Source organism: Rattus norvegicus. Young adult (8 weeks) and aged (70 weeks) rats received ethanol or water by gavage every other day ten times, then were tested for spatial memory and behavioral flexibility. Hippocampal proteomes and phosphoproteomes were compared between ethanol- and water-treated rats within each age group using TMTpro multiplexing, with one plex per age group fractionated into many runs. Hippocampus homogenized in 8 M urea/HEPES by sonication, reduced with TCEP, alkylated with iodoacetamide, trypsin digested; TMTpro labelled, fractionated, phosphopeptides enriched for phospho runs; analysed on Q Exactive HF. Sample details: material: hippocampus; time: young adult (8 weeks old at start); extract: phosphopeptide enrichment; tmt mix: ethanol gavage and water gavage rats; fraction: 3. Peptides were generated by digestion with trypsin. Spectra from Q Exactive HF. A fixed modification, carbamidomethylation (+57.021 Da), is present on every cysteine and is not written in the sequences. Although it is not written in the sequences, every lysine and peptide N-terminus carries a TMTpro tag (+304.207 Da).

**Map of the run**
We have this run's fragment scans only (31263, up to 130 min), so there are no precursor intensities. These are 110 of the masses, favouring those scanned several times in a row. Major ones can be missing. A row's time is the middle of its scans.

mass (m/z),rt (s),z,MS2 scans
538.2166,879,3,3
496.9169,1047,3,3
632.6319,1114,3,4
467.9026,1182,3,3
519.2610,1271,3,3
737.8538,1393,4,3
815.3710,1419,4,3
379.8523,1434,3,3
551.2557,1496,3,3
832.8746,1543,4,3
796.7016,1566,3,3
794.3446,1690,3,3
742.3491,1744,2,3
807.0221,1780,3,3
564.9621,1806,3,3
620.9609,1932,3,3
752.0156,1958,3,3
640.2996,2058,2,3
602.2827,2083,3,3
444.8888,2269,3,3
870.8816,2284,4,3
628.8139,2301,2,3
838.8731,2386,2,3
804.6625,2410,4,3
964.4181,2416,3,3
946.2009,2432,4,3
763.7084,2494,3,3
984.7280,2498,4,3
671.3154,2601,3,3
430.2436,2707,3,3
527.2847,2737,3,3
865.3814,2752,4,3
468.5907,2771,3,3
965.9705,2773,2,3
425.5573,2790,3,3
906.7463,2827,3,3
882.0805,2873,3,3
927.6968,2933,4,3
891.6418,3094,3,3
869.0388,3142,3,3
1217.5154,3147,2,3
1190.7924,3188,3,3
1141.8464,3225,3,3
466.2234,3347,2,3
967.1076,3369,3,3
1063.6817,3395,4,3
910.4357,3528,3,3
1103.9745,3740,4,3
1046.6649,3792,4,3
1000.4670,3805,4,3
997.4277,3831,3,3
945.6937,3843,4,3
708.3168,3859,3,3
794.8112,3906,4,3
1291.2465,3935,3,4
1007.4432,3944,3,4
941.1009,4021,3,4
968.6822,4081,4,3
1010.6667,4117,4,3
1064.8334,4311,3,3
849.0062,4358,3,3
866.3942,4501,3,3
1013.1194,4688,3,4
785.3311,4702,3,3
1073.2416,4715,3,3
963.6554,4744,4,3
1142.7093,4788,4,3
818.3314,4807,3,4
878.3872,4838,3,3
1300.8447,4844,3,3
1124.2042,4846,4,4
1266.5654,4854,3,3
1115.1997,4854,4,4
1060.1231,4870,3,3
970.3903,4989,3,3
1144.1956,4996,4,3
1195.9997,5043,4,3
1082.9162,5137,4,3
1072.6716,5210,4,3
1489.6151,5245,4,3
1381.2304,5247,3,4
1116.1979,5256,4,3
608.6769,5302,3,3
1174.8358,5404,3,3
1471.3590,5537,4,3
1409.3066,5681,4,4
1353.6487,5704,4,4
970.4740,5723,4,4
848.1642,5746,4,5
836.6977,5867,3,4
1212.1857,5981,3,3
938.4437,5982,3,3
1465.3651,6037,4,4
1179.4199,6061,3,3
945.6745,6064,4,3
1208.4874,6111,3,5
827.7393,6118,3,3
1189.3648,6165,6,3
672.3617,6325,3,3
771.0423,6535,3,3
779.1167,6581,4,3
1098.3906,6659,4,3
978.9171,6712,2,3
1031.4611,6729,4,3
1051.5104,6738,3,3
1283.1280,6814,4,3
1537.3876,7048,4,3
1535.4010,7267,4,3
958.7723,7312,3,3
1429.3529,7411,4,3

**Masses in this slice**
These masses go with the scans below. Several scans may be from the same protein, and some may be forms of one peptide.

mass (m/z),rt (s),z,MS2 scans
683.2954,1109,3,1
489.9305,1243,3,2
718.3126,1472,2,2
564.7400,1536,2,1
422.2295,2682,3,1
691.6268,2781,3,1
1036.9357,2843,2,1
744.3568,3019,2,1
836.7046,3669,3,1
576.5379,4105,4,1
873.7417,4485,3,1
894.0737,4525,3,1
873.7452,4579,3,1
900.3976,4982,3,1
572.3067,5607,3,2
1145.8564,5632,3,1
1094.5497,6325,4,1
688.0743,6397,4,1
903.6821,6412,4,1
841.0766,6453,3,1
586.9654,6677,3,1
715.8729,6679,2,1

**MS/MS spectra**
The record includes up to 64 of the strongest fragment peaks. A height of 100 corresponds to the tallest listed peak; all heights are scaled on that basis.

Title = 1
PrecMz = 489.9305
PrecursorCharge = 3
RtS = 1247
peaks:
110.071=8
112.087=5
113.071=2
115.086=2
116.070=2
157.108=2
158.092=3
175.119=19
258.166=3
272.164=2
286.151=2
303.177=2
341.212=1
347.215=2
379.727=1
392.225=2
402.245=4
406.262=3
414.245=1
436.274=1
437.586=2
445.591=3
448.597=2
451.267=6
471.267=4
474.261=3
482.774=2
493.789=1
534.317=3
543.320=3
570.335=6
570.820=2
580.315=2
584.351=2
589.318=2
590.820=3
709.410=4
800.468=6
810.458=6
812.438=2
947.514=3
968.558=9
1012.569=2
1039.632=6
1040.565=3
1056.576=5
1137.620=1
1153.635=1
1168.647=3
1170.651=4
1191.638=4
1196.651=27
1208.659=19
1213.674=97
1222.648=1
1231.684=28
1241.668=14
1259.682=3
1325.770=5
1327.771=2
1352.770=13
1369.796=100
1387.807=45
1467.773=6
Explained peaks: immonium H = 110.071; immonium R-17 = 112.087; y1-18 = 157.108; y1-17 = 158.092; y1 = 175.119; b2^2 = 272.164; y2-17 = 286.151; y2 = 303.177; b4-17^2 = 392.225; y3 = 402.245; b1 = 406.262; y7-98^2 = 414.245; y4-98 = 471.267; y8-98^2 = 482.774; b7-98^2 = 534.317; b2 = 543.320; y5-98 = 570.335; b4 = 800.468; b6-98 = 968.558; prec = 1467.773
Rank 1: THTRVS[+79.9663]VQR
Chance of being right: 0.99
Not ruled out: -
Source protein: Small ribosomal subunit protein uS5 (Rps2, P27952)

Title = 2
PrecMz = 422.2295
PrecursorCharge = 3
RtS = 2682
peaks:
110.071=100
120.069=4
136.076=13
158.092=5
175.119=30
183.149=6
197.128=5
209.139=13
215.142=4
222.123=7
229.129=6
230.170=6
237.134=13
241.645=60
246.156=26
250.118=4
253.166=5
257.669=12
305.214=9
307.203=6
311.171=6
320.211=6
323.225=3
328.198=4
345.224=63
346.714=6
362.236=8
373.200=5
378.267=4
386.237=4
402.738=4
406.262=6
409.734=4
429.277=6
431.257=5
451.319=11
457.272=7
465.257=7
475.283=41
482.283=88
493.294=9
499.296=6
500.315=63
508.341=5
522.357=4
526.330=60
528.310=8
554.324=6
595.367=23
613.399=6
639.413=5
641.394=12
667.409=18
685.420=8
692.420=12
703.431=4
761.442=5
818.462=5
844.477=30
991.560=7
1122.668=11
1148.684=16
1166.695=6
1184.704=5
Explained peaks: immonium H = 110.071; y1-17 = 158.092; y1 = 175.119; int. HV-28 = 209.139; y2-17 = 229.129; int. HV = 237.134; y4^2 = 241.645; y2 = 246.156; whole tag = 305.214; y3-17 = 328.198; y3 = 345.224; y6^2 = 346.714; a1 = 378.267; b1 = 406.262; y4-17 = 465.257; b2-98 = 475.283; y4 = 482.283; y5 = 595.367; b4-98 = 685.420; y6 = 692.420; y7-98 = 761.442
Rank 1: TS[+79.9663]PLHVAR
Chance of being right: 0.99
Not ruled out: -
Source protein: DENN domain containing 4C (Dennd4c, A0ABK0L1E9)

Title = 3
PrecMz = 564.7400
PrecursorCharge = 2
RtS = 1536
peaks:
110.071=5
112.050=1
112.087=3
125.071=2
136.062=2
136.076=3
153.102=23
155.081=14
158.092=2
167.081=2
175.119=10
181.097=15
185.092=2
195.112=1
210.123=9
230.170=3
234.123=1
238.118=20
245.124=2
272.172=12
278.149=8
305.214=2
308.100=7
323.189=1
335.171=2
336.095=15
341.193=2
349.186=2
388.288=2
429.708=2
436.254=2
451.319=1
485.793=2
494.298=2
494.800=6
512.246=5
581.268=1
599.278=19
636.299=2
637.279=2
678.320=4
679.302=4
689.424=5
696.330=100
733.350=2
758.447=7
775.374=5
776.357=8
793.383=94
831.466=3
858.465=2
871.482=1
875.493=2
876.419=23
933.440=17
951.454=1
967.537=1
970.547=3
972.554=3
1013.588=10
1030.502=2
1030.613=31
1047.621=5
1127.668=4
Explained peaks: no ion series assigned
Rank 1: no confident match

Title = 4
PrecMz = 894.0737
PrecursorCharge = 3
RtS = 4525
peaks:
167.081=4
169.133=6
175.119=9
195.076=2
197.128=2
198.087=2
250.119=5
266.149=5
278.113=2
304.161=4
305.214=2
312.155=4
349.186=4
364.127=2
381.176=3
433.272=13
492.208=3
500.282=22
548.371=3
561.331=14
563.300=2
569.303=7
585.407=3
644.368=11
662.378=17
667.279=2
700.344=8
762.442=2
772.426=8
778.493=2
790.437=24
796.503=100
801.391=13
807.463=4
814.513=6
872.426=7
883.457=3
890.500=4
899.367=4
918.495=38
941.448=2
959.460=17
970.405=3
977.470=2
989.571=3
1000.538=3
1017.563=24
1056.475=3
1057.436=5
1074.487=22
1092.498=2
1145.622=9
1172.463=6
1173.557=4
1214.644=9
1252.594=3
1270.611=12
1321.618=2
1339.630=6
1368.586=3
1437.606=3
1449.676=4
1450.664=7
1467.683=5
Explained peaks: int. PV-28 = 169.133; y1 = 175.119; int. PV = 197.128; y2 = 304.161; whole tag = 305.214; int. PVD = 312.155; int. S[+79.9663]PV = 364.127; b1 = 433.272; y4 = 500.282; b2 = 561.331; y5-98 = 569.303; b3-18 = 644.368; b3 = 662.378; y5 = 667.279; y6-98 = 700.344; a4 = 762.442; b4-18 = 772.426; b4 = 790.437; y7-98 = 801.391; y8-98 = 872.426; a5 = 890.500; y7 = 899.367; b5 = 918.495; y9-98 = 959.460; y8 = 970.405; a6 = 989.571; b6-17 = 1000.538; b6 = 1017.563; y9 = 1057.436; y10-98 = 1074.487; b7 = 1145.622; y10 = 1172.463; y11-98 = 1173.557; b8-98 = 1214.644; y12-98 = 1270.611; y12 = 1368.586; y13-98 = 1437.606
Rank 1: QQTQQVQS[+79.9663]PVDSATMS[+79.9663]PVER
Chance of being right: 0.99
Not ruled out: -
Source protein: RAS protein activator like 2 (Rasal2, A0A8I6ABU3)

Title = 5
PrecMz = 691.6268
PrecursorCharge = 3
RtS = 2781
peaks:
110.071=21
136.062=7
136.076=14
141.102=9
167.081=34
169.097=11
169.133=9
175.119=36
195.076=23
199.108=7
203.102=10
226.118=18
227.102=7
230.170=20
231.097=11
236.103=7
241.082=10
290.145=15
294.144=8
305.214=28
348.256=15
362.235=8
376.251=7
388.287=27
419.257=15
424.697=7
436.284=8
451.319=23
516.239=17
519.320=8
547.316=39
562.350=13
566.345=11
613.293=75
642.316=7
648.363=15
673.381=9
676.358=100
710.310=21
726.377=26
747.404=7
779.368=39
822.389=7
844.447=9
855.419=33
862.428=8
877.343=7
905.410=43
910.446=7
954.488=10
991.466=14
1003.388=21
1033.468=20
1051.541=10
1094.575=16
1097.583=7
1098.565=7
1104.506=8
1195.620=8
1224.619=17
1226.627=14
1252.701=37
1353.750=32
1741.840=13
Explained peaks: y1 = 175.119; int. PAG = 226.118; y2 = 290.145; whole tag = 305.214; b1 = 362.235; b2 = 419.257; y4 = 516.239; a3 = 519.320; b3 = 547.316; y5 = 613.293; a4 = 648.363; b4 = 676.358; y7-98 = 779.368; b6 = 844.447; y7 = 877.343; b8-18 = 954.488; y9-98 = 1003.388
Rank 1: GGQEPAGAGS[+79.9663]PS[+79.9663]PPEDR
Chance of being right: 0.99
Not ruled out: -
Source protein: Protocadherin 1 (Pcdh1, A0A8I5XVV3)

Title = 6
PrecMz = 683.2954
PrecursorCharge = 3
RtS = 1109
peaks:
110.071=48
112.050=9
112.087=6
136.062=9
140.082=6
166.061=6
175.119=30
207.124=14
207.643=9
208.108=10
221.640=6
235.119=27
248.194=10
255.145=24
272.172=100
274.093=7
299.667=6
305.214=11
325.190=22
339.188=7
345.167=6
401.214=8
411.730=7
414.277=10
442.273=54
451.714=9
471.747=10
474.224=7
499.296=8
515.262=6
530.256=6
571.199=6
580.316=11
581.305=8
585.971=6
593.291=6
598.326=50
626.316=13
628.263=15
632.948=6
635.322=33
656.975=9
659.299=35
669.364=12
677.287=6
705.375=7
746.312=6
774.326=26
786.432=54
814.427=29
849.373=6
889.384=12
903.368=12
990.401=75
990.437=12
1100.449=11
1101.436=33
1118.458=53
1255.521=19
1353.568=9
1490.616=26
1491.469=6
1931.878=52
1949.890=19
Explained peaks: immonium H = 110.071; immonium R-17 = 112.087; y1 = 175.119; int. PH-28 = 207.124; b1^2 = 221.640; int. PH = 235.119; y2-17 = 255.145; y2 = 272.172; b3-98^2 = 299.667; whole tag = 305.214; y3 = 401.214; a1 = 414.277; b1 = 442.273; y4 = 530.256; b3-98 = 598.326; y10^2 = 628.263; y5 = 659.299; prec-18^3 = 677.287; y6 = 774.326; y7 = 903.368; y8 = 990.401; y9-18 = 1100.449; y9-17 = 1101.436; y9 = 1118.458; y10 = 1255.521
Rank 1: HSS[+79.9663]PHQSEDEEEPR
Chance of being right: 0.70
Not ruled out: HS[+79.9663]SPHQSEDEEEPR - 0.30
Localization is not certain.
Source protein: Glycogen [starch] synthase, muscle (Gys1, A2RRU1)

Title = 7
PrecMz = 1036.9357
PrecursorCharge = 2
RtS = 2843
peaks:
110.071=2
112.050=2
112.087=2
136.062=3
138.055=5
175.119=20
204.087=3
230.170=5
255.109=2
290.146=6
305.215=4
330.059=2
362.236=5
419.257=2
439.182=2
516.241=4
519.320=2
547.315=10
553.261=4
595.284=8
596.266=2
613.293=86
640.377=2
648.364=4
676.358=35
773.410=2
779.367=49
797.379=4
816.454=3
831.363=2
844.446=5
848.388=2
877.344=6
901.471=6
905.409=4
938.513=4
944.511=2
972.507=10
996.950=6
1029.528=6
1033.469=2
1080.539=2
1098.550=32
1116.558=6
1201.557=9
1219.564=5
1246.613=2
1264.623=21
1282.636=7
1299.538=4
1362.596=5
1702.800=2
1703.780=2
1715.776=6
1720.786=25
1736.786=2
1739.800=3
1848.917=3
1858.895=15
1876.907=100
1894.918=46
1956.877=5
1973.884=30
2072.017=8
The same neutral mass as scan 5, at another charge. Shared peaks include that scan's b3, b4, b6, y1, y2, y4, y5 and y7.
Explained peaks: immonium R-17 = 112.087; y1 = 175.119; y2 = 290.146; whole tag = 305.215; b1 = 362.236; b2 = 419.257; int. PPED = 439.182; y4 = 516.241; a3 = 519.320; b3 = 547.315; y5-18 = 595.284; y5-17 = 596.266; y5 = 613.293; a4 = 648.364; b4 = 676.358; b5 = 773.410; y7-98 = 779.367; a6 = 816.454; b6 = 844.446; y7 = 877.344; b7 = 901.471; a8 = 944.511; b8 = 972.507; b9 = 1029.528; b10-98 = 1098.550; y13-98 = 1299.538; b12-98 = 1362.596
Rank 1: GGQEPAGAGS[+79.9663]PS[+79.9663]PPEDR
Chance of being right: 0.99
Not ruled out: -
Source protein: Protocadherin 1 (Pcdh1, A0A8I5XVV3)

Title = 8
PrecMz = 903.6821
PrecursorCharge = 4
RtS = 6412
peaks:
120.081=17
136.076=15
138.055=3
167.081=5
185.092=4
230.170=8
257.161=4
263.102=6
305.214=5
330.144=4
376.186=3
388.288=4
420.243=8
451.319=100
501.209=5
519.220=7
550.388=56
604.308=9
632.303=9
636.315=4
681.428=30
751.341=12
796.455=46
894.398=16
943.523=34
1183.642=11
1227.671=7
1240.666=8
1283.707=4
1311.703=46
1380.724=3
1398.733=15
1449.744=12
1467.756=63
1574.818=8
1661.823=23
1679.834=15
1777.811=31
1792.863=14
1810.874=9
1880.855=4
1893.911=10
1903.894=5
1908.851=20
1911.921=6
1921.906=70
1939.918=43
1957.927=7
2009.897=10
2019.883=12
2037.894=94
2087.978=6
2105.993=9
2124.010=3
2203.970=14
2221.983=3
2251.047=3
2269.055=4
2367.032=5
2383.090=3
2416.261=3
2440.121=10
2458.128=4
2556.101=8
Explained peaks: immonium F = 120.081; immonium Y = 136.076; int. SP-18 = 167.081; int. SP = 185.092; int. FD = 263.102; whole tag = 305.214; int. LFD = 376.186; b5-18^2 = 420.243; y1 = 451.319; int. PSYGGG = 519.220; y2 = 550.388; y3 = 681.428; y4 = 796.455; y5 = 943.523; y9 = 1227.671; y12 = 1574.818; b16 = 1908.851; b17-18 = 2019.883; b17 = 2037.894; b19-18 = 2203.970; b19 = 2221.983; b20-18 = 2367.032; b23 = 2556.101
Rank 1: HRASTTDSSGASSPDM[+15.9949]EPSYGGGLFDMVK
Chance of being right: 0.65
Not ruled out: HRASTTDSSGASSP[+15.9949]DMEPSYGGGLFDMVK - 0.15; H[+15.9949]RASTTDSSGASSPDMEPSYGGGLFDMVK - 0.10
Localization is not certain.
Source protein: Auxilin (Dnajc6, A0A8I6AMT9)

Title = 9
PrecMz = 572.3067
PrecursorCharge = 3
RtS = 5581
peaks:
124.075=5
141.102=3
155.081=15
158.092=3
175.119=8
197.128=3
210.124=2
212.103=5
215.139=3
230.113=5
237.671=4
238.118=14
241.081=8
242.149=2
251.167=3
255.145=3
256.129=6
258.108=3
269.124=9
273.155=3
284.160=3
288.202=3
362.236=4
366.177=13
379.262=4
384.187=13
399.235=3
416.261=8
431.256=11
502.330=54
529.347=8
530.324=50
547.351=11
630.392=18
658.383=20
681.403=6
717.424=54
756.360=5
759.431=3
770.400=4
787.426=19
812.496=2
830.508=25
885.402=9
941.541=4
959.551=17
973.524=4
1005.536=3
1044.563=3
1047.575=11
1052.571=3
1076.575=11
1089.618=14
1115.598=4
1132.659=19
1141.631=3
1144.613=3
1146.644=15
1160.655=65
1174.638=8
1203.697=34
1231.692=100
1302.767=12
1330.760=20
Explained peaks: y1-17 = 158.092; y1 = 175.119; y2 = 288.202; b1 = 362.236; y3-17 = 399.235; y3 = 416.261; b2-98 = 431.256; y4 = 529.347; b3-98 = 530.324; y5 = 630.392; b4-98 = 658.383; y6 = 717.424; b4 = 756.360; b5-98 = 787.426; y7-18 = 812.496; y7 = 830.508; b5 = 885.402; y8-18 = 941.541; y8 = 959.551
Rank 1: GS[+79.9663]VQELSTIQIR
Chance of being right: 0.99
Not ruled out: -
Source protein: A-type voltage-gated potassium channel KCND2 (Kcnd2, Q63881)

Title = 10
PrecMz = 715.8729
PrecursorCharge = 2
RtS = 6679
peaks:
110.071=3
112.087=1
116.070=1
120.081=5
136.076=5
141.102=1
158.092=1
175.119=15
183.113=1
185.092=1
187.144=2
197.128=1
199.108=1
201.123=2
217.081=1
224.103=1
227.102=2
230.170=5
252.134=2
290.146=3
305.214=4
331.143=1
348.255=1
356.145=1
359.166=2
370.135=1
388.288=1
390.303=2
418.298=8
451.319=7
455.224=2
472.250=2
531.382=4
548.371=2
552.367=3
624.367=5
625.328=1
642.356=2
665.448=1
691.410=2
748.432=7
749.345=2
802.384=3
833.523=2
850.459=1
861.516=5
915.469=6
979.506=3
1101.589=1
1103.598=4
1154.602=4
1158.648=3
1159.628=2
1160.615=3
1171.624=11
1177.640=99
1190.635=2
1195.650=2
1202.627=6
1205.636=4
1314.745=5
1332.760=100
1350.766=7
Explained peaks: immonium R-17 = 112.087; y1-17 = 158.092; y1 = 175.119; y2 = 290.146; whole tag = 305.214; y3-98 = 359.166; a1 = 390.303; b1 = 418.298; y4-98 = 472.250; b2 = 531.382; y6-98 = 642.356; b3 = 691.410; b4 = 748.432; y7-98 = 802.384; a5 = 833.523; b5 = 861.516; y8-98 = 915.469; b8-98 = 1158.648
Rank 1: LLCGLLS[+79.9663]DR
Chance of being right: 0.99
Not ruled out: -
Source protein: Macrophage migration inhibitory factor (Mif, P30904)

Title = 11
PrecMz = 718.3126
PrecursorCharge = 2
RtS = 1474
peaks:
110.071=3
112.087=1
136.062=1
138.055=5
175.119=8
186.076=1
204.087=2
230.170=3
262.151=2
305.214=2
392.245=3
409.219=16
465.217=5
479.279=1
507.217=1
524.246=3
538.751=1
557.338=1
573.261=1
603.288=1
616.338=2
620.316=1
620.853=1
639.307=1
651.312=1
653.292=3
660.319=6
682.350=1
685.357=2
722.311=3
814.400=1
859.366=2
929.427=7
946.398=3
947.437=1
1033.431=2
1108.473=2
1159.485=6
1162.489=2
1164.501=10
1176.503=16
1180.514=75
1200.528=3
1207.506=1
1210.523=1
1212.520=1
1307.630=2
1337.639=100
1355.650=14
Explained peaks: immonium H = 110.071; immonium R-17 = 112.087; y1 = 175.119; y2 = 262.151; whole tag = 305.214; b1 = 392.245; y3 = 409.219; b6-98^2 = 465.217; b2 = 479.279; y4-17 = 507.217; y4 = 524.246; b7-98^2 = 538.751; b3 = 616.338; y5 = 653.292; b4-98 = 685.357; y6-98 = 722.311; b5-98 = 814.400; y7-98 = 859.366; b6-98 = 929.427; y8-98 = 946.398
Rank 1: SSHS[+79.9663]EDFSR
Chance of being right: 0.99
Not ruled out: -
Source protein: RAS protein activator like 2 (Rasal2, A0A8I6ABU3)

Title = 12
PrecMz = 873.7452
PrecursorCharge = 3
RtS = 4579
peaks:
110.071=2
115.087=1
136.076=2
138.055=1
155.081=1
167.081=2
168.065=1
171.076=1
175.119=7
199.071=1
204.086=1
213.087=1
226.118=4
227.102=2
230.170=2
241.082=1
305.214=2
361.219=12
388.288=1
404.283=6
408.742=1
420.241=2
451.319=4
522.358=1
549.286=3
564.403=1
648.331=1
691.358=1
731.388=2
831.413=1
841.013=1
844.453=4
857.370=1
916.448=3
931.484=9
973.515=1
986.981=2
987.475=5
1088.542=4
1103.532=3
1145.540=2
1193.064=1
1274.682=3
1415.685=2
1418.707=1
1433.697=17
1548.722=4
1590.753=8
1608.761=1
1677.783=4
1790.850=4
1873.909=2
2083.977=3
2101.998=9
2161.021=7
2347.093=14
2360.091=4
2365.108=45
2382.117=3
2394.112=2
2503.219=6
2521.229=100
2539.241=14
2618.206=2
Explained peaks: y1 = 175.119; whole tag = 305.214; y3 = 361.219; b1 = 420.241; b2 = 549.286; y6 = 648.331; b4-98 = 731.388; y8 = 844.453; y9 = 931.484; b6-98 = 973.515; y19-98^2 = 986.981; b7-98 = 1088.542; y11 = 1103.532; y14-18 = 1415.685; b10-98 = 1418.707; y14 = 1433.697; y15 = 1548.722; b12-98 = 1590.753; y17 = 1790.850; b15-98 = 1873.909; y20-98 = 2101.998; b18-98 = 2161.021
Rank 1: DELS[+79.9663]LEDSSRGDSPVTADVSR
Chance of being right: 0.98
Not ruled out: -
Source protein: Stromal interaction molecule 2 (Stim2, A0A8I6A6S4)

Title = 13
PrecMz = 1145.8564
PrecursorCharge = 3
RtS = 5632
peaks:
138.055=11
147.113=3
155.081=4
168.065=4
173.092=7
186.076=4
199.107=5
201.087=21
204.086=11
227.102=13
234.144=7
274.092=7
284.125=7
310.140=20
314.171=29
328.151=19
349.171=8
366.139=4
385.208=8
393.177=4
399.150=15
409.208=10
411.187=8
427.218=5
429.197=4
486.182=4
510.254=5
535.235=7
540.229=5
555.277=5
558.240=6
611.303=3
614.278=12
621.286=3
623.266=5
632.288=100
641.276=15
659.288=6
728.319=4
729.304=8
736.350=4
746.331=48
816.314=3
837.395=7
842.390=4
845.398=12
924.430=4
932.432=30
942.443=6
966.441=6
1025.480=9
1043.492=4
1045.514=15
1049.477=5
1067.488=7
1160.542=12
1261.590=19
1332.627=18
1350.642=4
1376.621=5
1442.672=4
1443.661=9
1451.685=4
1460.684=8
Explained peaks: no ion series assigned
Rank 1: no peptide assigned

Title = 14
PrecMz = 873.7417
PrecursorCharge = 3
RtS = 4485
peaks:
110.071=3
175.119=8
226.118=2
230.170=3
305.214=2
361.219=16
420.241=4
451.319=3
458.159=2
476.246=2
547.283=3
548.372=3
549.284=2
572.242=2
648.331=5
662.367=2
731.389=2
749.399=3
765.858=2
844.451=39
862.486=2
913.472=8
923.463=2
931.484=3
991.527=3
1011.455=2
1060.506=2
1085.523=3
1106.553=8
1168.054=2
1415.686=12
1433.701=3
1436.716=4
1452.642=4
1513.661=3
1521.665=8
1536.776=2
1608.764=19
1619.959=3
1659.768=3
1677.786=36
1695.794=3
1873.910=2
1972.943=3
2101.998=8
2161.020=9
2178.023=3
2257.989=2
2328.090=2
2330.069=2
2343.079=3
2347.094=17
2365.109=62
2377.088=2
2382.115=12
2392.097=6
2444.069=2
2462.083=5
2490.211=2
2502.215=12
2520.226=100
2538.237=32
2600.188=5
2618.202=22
Same precursor as scan 12, but 2 min earlier. A modification may sit on another residue here, which would move the fragments between the two sites. Shared peaks include scan 12's b1, b2, y1, y3, y6 and y8.
Explained peaks: y1 = 175.119; whole tag = 305.214; y3 = 361.219; b1 = 420.241; y4 = 476.246; y5 = 547.283; b2 = 549.284; y6 = 648.331; b3 = 662.367; b4-18 = 731.389; b4 = 749.399; y15-98^2 = 765.858; y8 = 844.451; b5 = 862.486; y9-98 = 913.472; b6 = 991.527; y9 = 1011.455; y11-98 = 1085.523; b7 = 1106.553; y14-98 = 1415.686; b10 = 1436.716; y14 = 1513.661; b12 = 1608.764; y16-98 = 1659.768; b13-98 = 1677.786; b15-98 = 1873.910; y19-98 = 1972.943; y20-98 = 2101.998; b18-98 = 2161.020
Rank 1: DELSLEDSSRGDS[+79.9663]PVTADVSR
Chance of being right: 0.99
Not ruled out: -
Source protein: Stromal interaction molecule 2 (Stim2, A0A8I6A6S4)

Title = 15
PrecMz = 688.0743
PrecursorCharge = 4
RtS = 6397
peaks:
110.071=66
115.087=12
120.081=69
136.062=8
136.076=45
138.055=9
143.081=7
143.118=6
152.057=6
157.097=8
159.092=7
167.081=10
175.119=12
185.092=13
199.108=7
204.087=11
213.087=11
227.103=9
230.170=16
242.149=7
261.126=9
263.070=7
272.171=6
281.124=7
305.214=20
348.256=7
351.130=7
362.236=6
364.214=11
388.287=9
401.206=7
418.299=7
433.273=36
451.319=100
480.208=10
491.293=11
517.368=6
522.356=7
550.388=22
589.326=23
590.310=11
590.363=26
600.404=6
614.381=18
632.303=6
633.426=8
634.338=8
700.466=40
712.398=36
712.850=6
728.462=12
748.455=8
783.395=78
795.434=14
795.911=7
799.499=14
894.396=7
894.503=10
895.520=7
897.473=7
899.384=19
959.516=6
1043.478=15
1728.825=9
Explained peaks: immonium F = 120.081; immonium Y = 136.076; whole tag = 305.214; b1 = 362.236; b2 = 433.273; y1 = 451.319; y2 = 550.388; b4-98 = 589.326; y3-64 = 633.426; y4-64 = 748.455; y12^2 = 795.911; y5-64 = 895.520; b6 = 899.384; y5 = 959.516
Rank 1: GASS[+79.9663]PDMEPSYGGGLFDM[+15.9949]VK
Chance of being right: 0.70
Not ruled out: GAS[+79.9663]SPDMEPSYGGGLFDM[+15.9949]VK - 0.15
Localization is not certain.
Source protein: Auxilin (Dnajc6, A0A8I6AMT9)

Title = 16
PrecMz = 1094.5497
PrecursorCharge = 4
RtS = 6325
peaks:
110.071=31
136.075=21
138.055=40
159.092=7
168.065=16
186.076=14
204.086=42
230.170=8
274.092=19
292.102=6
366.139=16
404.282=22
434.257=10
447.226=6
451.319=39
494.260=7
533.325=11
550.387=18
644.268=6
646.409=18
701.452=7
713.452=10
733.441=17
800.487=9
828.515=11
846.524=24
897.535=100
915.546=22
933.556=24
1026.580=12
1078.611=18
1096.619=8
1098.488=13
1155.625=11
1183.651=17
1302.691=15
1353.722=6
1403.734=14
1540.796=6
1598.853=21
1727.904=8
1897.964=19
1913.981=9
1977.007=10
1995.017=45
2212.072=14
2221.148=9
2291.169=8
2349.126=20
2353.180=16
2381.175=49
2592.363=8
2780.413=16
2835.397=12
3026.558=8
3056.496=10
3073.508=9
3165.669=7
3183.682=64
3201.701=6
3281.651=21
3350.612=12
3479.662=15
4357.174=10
Explained peaks: immonium H = 110.071; immonium Y = 136.075; immonium W = 159.092; b1 = 434.257; int. PSYV = 447.226; y1 = 451.319; b2 = 533.325; y2 = 550.387; b3 = 646.409; y3 = 713.452; b4 = 733.441; y4 = 800.487; b5-18 = 828.515; b5 = 846.524; y5 = 897.535; b6-18 = 915.546; b6 = 933.556; y6 = 1026.580; b7-18 = 1078.611; b7 = 1096.619; y7 = 1155.625; b8 = 1183.651; y8 = 1302.691; b10-18 = 1353.722; y9 = 1403.734; y10 = 1540.796; b12 = 1598.853; b13 = 1727.904; y13 = 1897.964; b14 = 1913.981; y14-18 = 1977.007; y14 = 1995.017; y16 = 2212.072; b17 = 2221.148; y17 = 2349.126; a18 = 2353.180; b18 = 2381.175; b22 = 2835.397; b24-17 = 3056.496; b24 = 3073.508
Rank 1: EVLSISYSSTNLEWLHGCPPPYHTFEEPSYVK
Chance of being right: 0.99
Not ruled out: -
Source protein: Cytochrome c oxidase subunit 1 (Mt-co1, P05503)

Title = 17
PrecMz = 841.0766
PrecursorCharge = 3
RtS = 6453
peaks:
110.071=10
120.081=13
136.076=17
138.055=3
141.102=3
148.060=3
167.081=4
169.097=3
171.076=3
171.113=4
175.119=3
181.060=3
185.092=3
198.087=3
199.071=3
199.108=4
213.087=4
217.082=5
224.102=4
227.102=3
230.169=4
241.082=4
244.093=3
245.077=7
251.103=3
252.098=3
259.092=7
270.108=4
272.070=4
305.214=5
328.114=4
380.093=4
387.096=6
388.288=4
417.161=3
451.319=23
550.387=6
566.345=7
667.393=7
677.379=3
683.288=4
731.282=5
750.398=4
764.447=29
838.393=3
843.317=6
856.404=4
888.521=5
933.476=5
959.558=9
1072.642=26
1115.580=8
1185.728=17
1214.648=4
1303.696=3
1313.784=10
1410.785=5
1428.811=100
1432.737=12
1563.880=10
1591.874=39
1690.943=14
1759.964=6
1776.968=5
Explained peaks: immonium Y = 136.076; y1 = 148.060; int. QD = 244.093; y2-18 = 259.092; whole tag = 305.214; y4-18 = 417.161; b5 = 888.521; b6 = 959.558; b7 = 1072.642; b8 = 1185.728; b9 = 1313.784; b10 = 1428.811; a11 = 1563.880; b11 = 1591.874; b12 = 1690.943; b13-98 = 1759.964
Rank 1: RAEVQALLQDYVS[+79.9663]TQSAEE
Chance of being right: 0.50
Not ruled out: RAEVQALLQDYVSTQS[+79.9663]AEE - 0.35; RAEVQALLQDYVST[+79.9663]QSAEE - 0.10
Localization is not certain.
Source protein: Alanyl-tRNA editing protein Aarsd1 (Aarsd1, Q5XI97)

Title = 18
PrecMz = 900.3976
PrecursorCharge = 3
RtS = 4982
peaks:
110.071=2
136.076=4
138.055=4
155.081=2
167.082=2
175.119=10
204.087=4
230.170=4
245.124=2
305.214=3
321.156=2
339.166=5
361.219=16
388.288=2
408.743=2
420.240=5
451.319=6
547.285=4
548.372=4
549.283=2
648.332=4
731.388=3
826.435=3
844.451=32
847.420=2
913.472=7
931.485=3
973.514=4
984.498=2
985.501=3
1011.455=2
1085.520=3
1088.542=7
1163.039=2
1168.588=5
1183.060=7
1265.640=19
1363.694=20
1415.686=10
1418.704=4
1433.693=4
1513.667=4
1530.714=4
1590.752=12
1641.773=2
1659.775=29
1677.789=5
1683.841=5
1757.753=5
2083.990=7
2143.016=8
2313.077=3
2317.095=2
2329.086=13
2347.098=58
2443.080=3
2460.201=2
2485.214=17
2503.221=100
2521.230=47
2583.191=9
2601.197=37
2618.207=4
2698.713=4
Against scan 12, this peptide measures about 79.96 Da heavier. The peaks in common include scan 12's b1, b2, y1, y3, y6 and y8. Shifted by that mass: scan 12's y9 to 1011.455, y14 to 1513.667.
Explained peaks: y1 = 175.119; y2-17 = 245.124; whole tag = 305.214; y3 = 361.219; b1 = 420.240; y5 = 547.285; b2 = 549.283; y6 = 648.332; b4-98 = 731.388; y8-18 = 826.435; y8 = 844.451; y9-98 = 913.472; b6-98 = 973.514; y9 = 1011.455; y11-98 = 1085.520; b7-98 = 1088.542; y14-98 = 1415.686; b10-98 = 1418.704; y14 = 1513.667; y15-98 = 1530.714; b12-98 = 1590.752; y16-98 = 1659.775; y16 = 1757.753
Rank 1: DELS[+79.9663]LEDSSRGDS[+79.9663]PVTADVSR
Chance of being right: 0.99
Not ruled out: -
Source protein: Stromal interaction molecule 2 (Stim2, A0A8I6A6S4)

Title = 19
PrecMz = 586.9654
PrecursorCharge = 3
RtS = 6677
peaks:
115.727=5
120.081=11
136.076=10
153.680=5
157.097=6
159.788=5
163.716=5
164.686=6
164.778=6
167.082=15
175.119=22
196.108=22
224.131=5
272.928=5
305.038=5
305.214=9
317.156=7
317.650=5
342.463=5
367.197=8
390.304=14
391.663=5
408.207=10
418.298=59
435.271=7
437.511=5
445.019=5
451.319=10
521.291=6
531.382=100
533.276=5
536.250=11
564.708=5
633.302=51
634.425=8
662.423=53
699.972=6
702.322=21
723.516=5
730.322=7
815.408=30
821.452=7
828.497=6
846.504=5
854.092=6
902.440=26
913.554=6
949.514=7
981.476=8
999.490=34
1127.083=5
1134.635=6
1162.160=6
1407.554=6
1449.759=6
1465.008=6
Explained peaks: y1 = 175.119; whole tag = 305.214; y5^2 = 317.156; a1 = 390.304; y7-98^2 = 408.207; b1 = 418.298; b2 = 531.382; y4 = 536.250; y5 = 633.302; a3 = 634.425; b3 = 662.423; y6-98 = 702.322; y7-98 = 815.408; b5-18 = 828.497; b5 = 846.504; y8-98 = 902.440; y9-98 = 999.490
Rank 1: ILMPSLS[+79.9663]PTMER
Chance of being right: 0.98
Not ruled out: -
Source protein: Dihydrolipoamide acetyltransferase component of pyruvate dehydrogenase complex (LOC311254, A6HNQ4)

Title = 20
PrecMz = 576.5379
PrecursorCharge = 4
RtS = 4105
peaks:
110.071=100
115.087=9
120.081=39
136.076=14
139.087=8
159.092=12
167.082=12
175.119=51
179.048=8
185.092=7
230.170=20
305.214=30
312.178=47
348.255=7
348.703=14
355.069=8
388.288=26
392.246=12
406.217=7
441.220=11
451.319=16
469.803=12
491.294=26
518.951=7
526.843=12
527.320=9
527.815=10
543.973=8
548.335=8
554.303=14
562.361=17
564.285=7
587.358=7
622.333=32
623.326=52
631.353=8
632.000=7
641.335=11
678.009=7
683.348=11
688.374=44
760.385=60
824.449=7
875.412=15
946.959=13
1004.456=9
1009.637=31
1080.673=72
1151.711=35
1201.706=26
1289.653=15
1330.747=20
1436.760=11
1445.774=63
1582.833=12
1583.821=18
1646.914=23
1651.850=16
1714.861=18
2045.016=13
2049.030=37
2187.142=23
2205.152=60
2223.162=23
Explained peaks: immonium H = 110.071; immonium F = 120.081; immonium W = 159.092; y1 = 175.119; whole tag = 305.214; y2 = 312.178; y3 = 441.220; b1 = 491.294; y4 = 554.303; b2 = 622.333; y5-98 = 623.326; y6-98 = 760.385; int. FKED = 824.449; b8^2 = 875.412; y8-98 = 1004.456; b4 = 1201.706; b5 = 1330.747; y9-98 = 1436.760; b6 = 1445.774; b7 = 1582.833; y10-98 = 1583.821; b8-98 = 1651.850; y11-98 = 1714.861
Rank 1: WMFKEDHS[+79.9663]LEHR
Chance of being right: 0.99
Not ruled out: -
Source protein: Gamma-aminobutyric acid receptor-associated protein-like 2 (Gabarapl2, P60522)

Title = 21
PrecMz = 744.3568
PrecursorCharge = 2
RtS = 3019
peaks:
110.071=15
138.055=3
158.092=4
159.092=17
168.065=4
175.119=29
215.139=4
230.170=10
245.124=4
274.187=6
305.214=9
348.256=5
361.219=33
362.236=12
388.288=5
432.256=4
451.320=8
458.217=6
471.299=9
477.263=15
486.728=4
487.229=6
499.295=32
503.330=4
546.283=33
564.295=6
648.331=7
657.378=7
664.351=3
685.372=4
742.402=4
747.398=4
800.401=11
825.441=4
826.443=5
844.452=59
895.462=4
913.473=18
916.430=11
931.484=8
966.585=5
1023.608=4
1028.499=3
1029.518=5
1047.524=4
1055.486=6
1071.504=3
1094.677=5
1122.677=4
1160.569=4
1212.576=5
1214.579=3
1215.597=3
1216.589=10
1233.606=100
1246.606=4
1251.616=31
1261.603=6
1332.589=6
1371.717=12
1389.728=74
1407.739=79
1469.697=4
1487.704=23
Against scan 14, the neutral mass is about 1131.50 Da lighter. Recurring here: scan 14's y1, y3, y6 and y8. Moved by the same mass: that scan's b12 to 477.263 (b2 here).
Explained peaks: y1-17 = 158.092; y1 = 175.119; y2-17 = 245.124; whole tag = 305.214; y3 = 361.219; b1 = 362.236; b2 = 477.263; b3-98 = 546.283; y6 = 648.331; b5-98 = 742.402; y7 = 747.398; y8-18 = 826.443; y8 = 844.452; y9-98 = 913.473; y10-98 = 1028.499; b8-98 = 1029.518; prec = 1487.704
Rank 1: GDS[+79.9663]PVTADVSR
Chance of being right: 0.99
Not ruled out: -
Source protein: Stromal interaction molecule 2 (Stim2, A0A8I6A6S4)

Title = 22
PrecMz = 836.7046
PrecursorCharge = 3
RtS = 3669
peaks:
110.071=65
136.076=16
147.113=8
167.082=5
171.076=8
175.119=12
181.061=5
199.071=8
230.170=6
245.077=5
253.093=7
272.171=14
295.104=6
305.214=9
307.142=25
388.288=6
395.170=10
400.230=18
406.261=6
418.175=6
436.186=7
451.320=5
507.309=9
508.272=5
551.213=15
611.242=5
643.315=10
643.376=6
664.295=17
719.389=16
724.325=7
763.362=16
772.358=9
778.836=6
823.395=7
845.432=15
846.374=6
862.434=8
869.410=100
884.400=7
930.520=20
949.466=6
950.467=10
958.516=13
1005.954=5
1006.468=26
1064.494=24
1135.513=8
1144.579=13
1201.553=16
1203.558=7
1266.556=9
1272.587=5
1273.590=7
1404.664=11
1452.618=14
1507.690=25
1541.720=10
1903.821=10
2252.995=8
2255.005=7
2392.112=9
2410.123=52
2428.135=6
Explained peaks: immonium H = 110.071; y1 = 175.119; whole tag = 305.214; y4 = 400.230; b1 = 406.261; b2 = 507.309; y6 = 643.315; b4 = 719.389; y7 = 772.358; b6-98 = 845.432; y16-98^2 = 846.374; y8 = 869.410; b7-98 = 958.516; b16-98^2 = 1005.954; y9 = 1006.468; y10 = 1135.513; b9-98 = 1144.579; y11 = 1266.556; b11-98 = 1404.664; y13 = 1452.618; b12-98 = 1541.720; y18-98 = 1903.821
Rank 1: TTPDGS[+79.9663]IGEMEHPENEPAGR
Chance of being right: 0.99
Not ruled out: -
Source protein: a variant or close relative of Protocadherin 1 (Pcdh1, A0A8I5XVV3)

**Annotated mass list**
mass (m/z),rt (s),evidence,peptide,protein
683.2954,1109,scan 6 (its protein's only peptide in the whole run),HSS[+79.9663]PHQSEDEEEPR (site uncertain),Gys1 (rests on one peptide)
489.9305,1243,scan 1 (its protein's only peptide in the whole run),THTRVS[+79.9663]VQR,Rps2 (rests on one peptide)
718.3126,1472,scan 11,SSHS[+79.9663]EDFSR,Rasal2
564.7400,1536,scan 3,unknown,-
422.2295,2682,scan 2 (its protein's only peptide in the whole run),TS[+79.9663]PLHVAR,Dennd4c (rests on one peptide)
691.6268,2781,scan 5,GGQEPAGAGS[+79.9663]PS[+79.9663]PPEDR,Pcdh1
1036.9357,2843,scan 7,GGQEPAGAGS[+79.9663]PS[+79.9663]PPEDR,Pcdh1
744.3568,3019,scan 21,GDS[+79.9663]PVTADVSR,Stim2
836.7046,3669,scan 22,TTPDGS[+79.9663]IGEMEHPENEPAGR,a variant or close relative of Pcdh1
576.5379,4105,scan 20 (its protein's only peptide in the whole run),WMFKEDHS[+79.9663]LEHR,Gabarapl2 (rests on one peptide)
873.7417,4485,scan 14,DELSLEDSSRGDS[+79.9663]PVTADVSR,Stim2
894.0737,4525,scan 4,QQTQQVQS[+79.9663]PVDSATMS[+79.9663]PVER,Rasal2
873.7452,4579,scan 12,DELS[+79.9663]LEDSSRGDSPVTADVSR,Stim2
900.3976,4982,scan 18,DELS[+79.9663]LEDSSRGDS[+79.9663]PVTADVSR,Stim2
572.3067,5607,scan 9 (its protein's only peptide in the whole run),GS[+79.9663]VQELSTIQIR,Kcnd2 (rests on one peptide)
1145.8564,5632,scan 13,unknown,-
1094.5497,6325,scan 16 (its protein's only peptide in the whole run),EVLSISYSSTNLEWLHGCPPPYHTFEEPSYVK,Mt-co1 (rests on one peptide)
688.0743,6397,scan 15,GASS[+79.9663]PDMEPSYGGGLFDM[+15.9949]VK (site uncertain),Dnajc6
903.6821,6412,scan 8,HRASTTDSSGASSPDM[+15.9949]EPSYGGGLFDMVK (site uncertain),Dnajc6
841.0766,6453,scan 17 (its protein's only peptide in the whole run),RAEVQALLQDYVS[+79.9663]TQSAEE (site uncertain),Aarsd1 (rests on one peptide)
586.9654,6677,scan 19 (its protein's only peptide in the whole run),ILMPSLS[+79.9663]PTMER,Dihydrolipoamide acetyltransferase component of pyruvate dehydrogenase complex (A6HNQ4) (rests on one peptide)
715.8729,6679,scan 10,LLCGLLS[+79.9663]DR,Mif

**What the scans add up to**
- Scans 4 and 11: 2 peptides of RAS protein activator like 2 (Rasal2, A0A8I6ABU3). These scans cover residues 978-986 and 1079-1098 of its 1332 residues.
- Scans 5, 7 and 22: 2 peptides of Protocadherin 1 (Pcdh1, A0A8I5XVV3) or of its close relatives.
- Scans 8 and 15: 2 peptides of Auxilin (Dnajc6, A0A8I6AMT9). These scans cover residues 54-82 of its 968 residues.
- Scans 12, 14, 18 and 21: 2 peptides of Stromal interaction molecule 2 (Stim2, A0A8I6A6S4). These scans cover residues 699-719 of its 817 residues.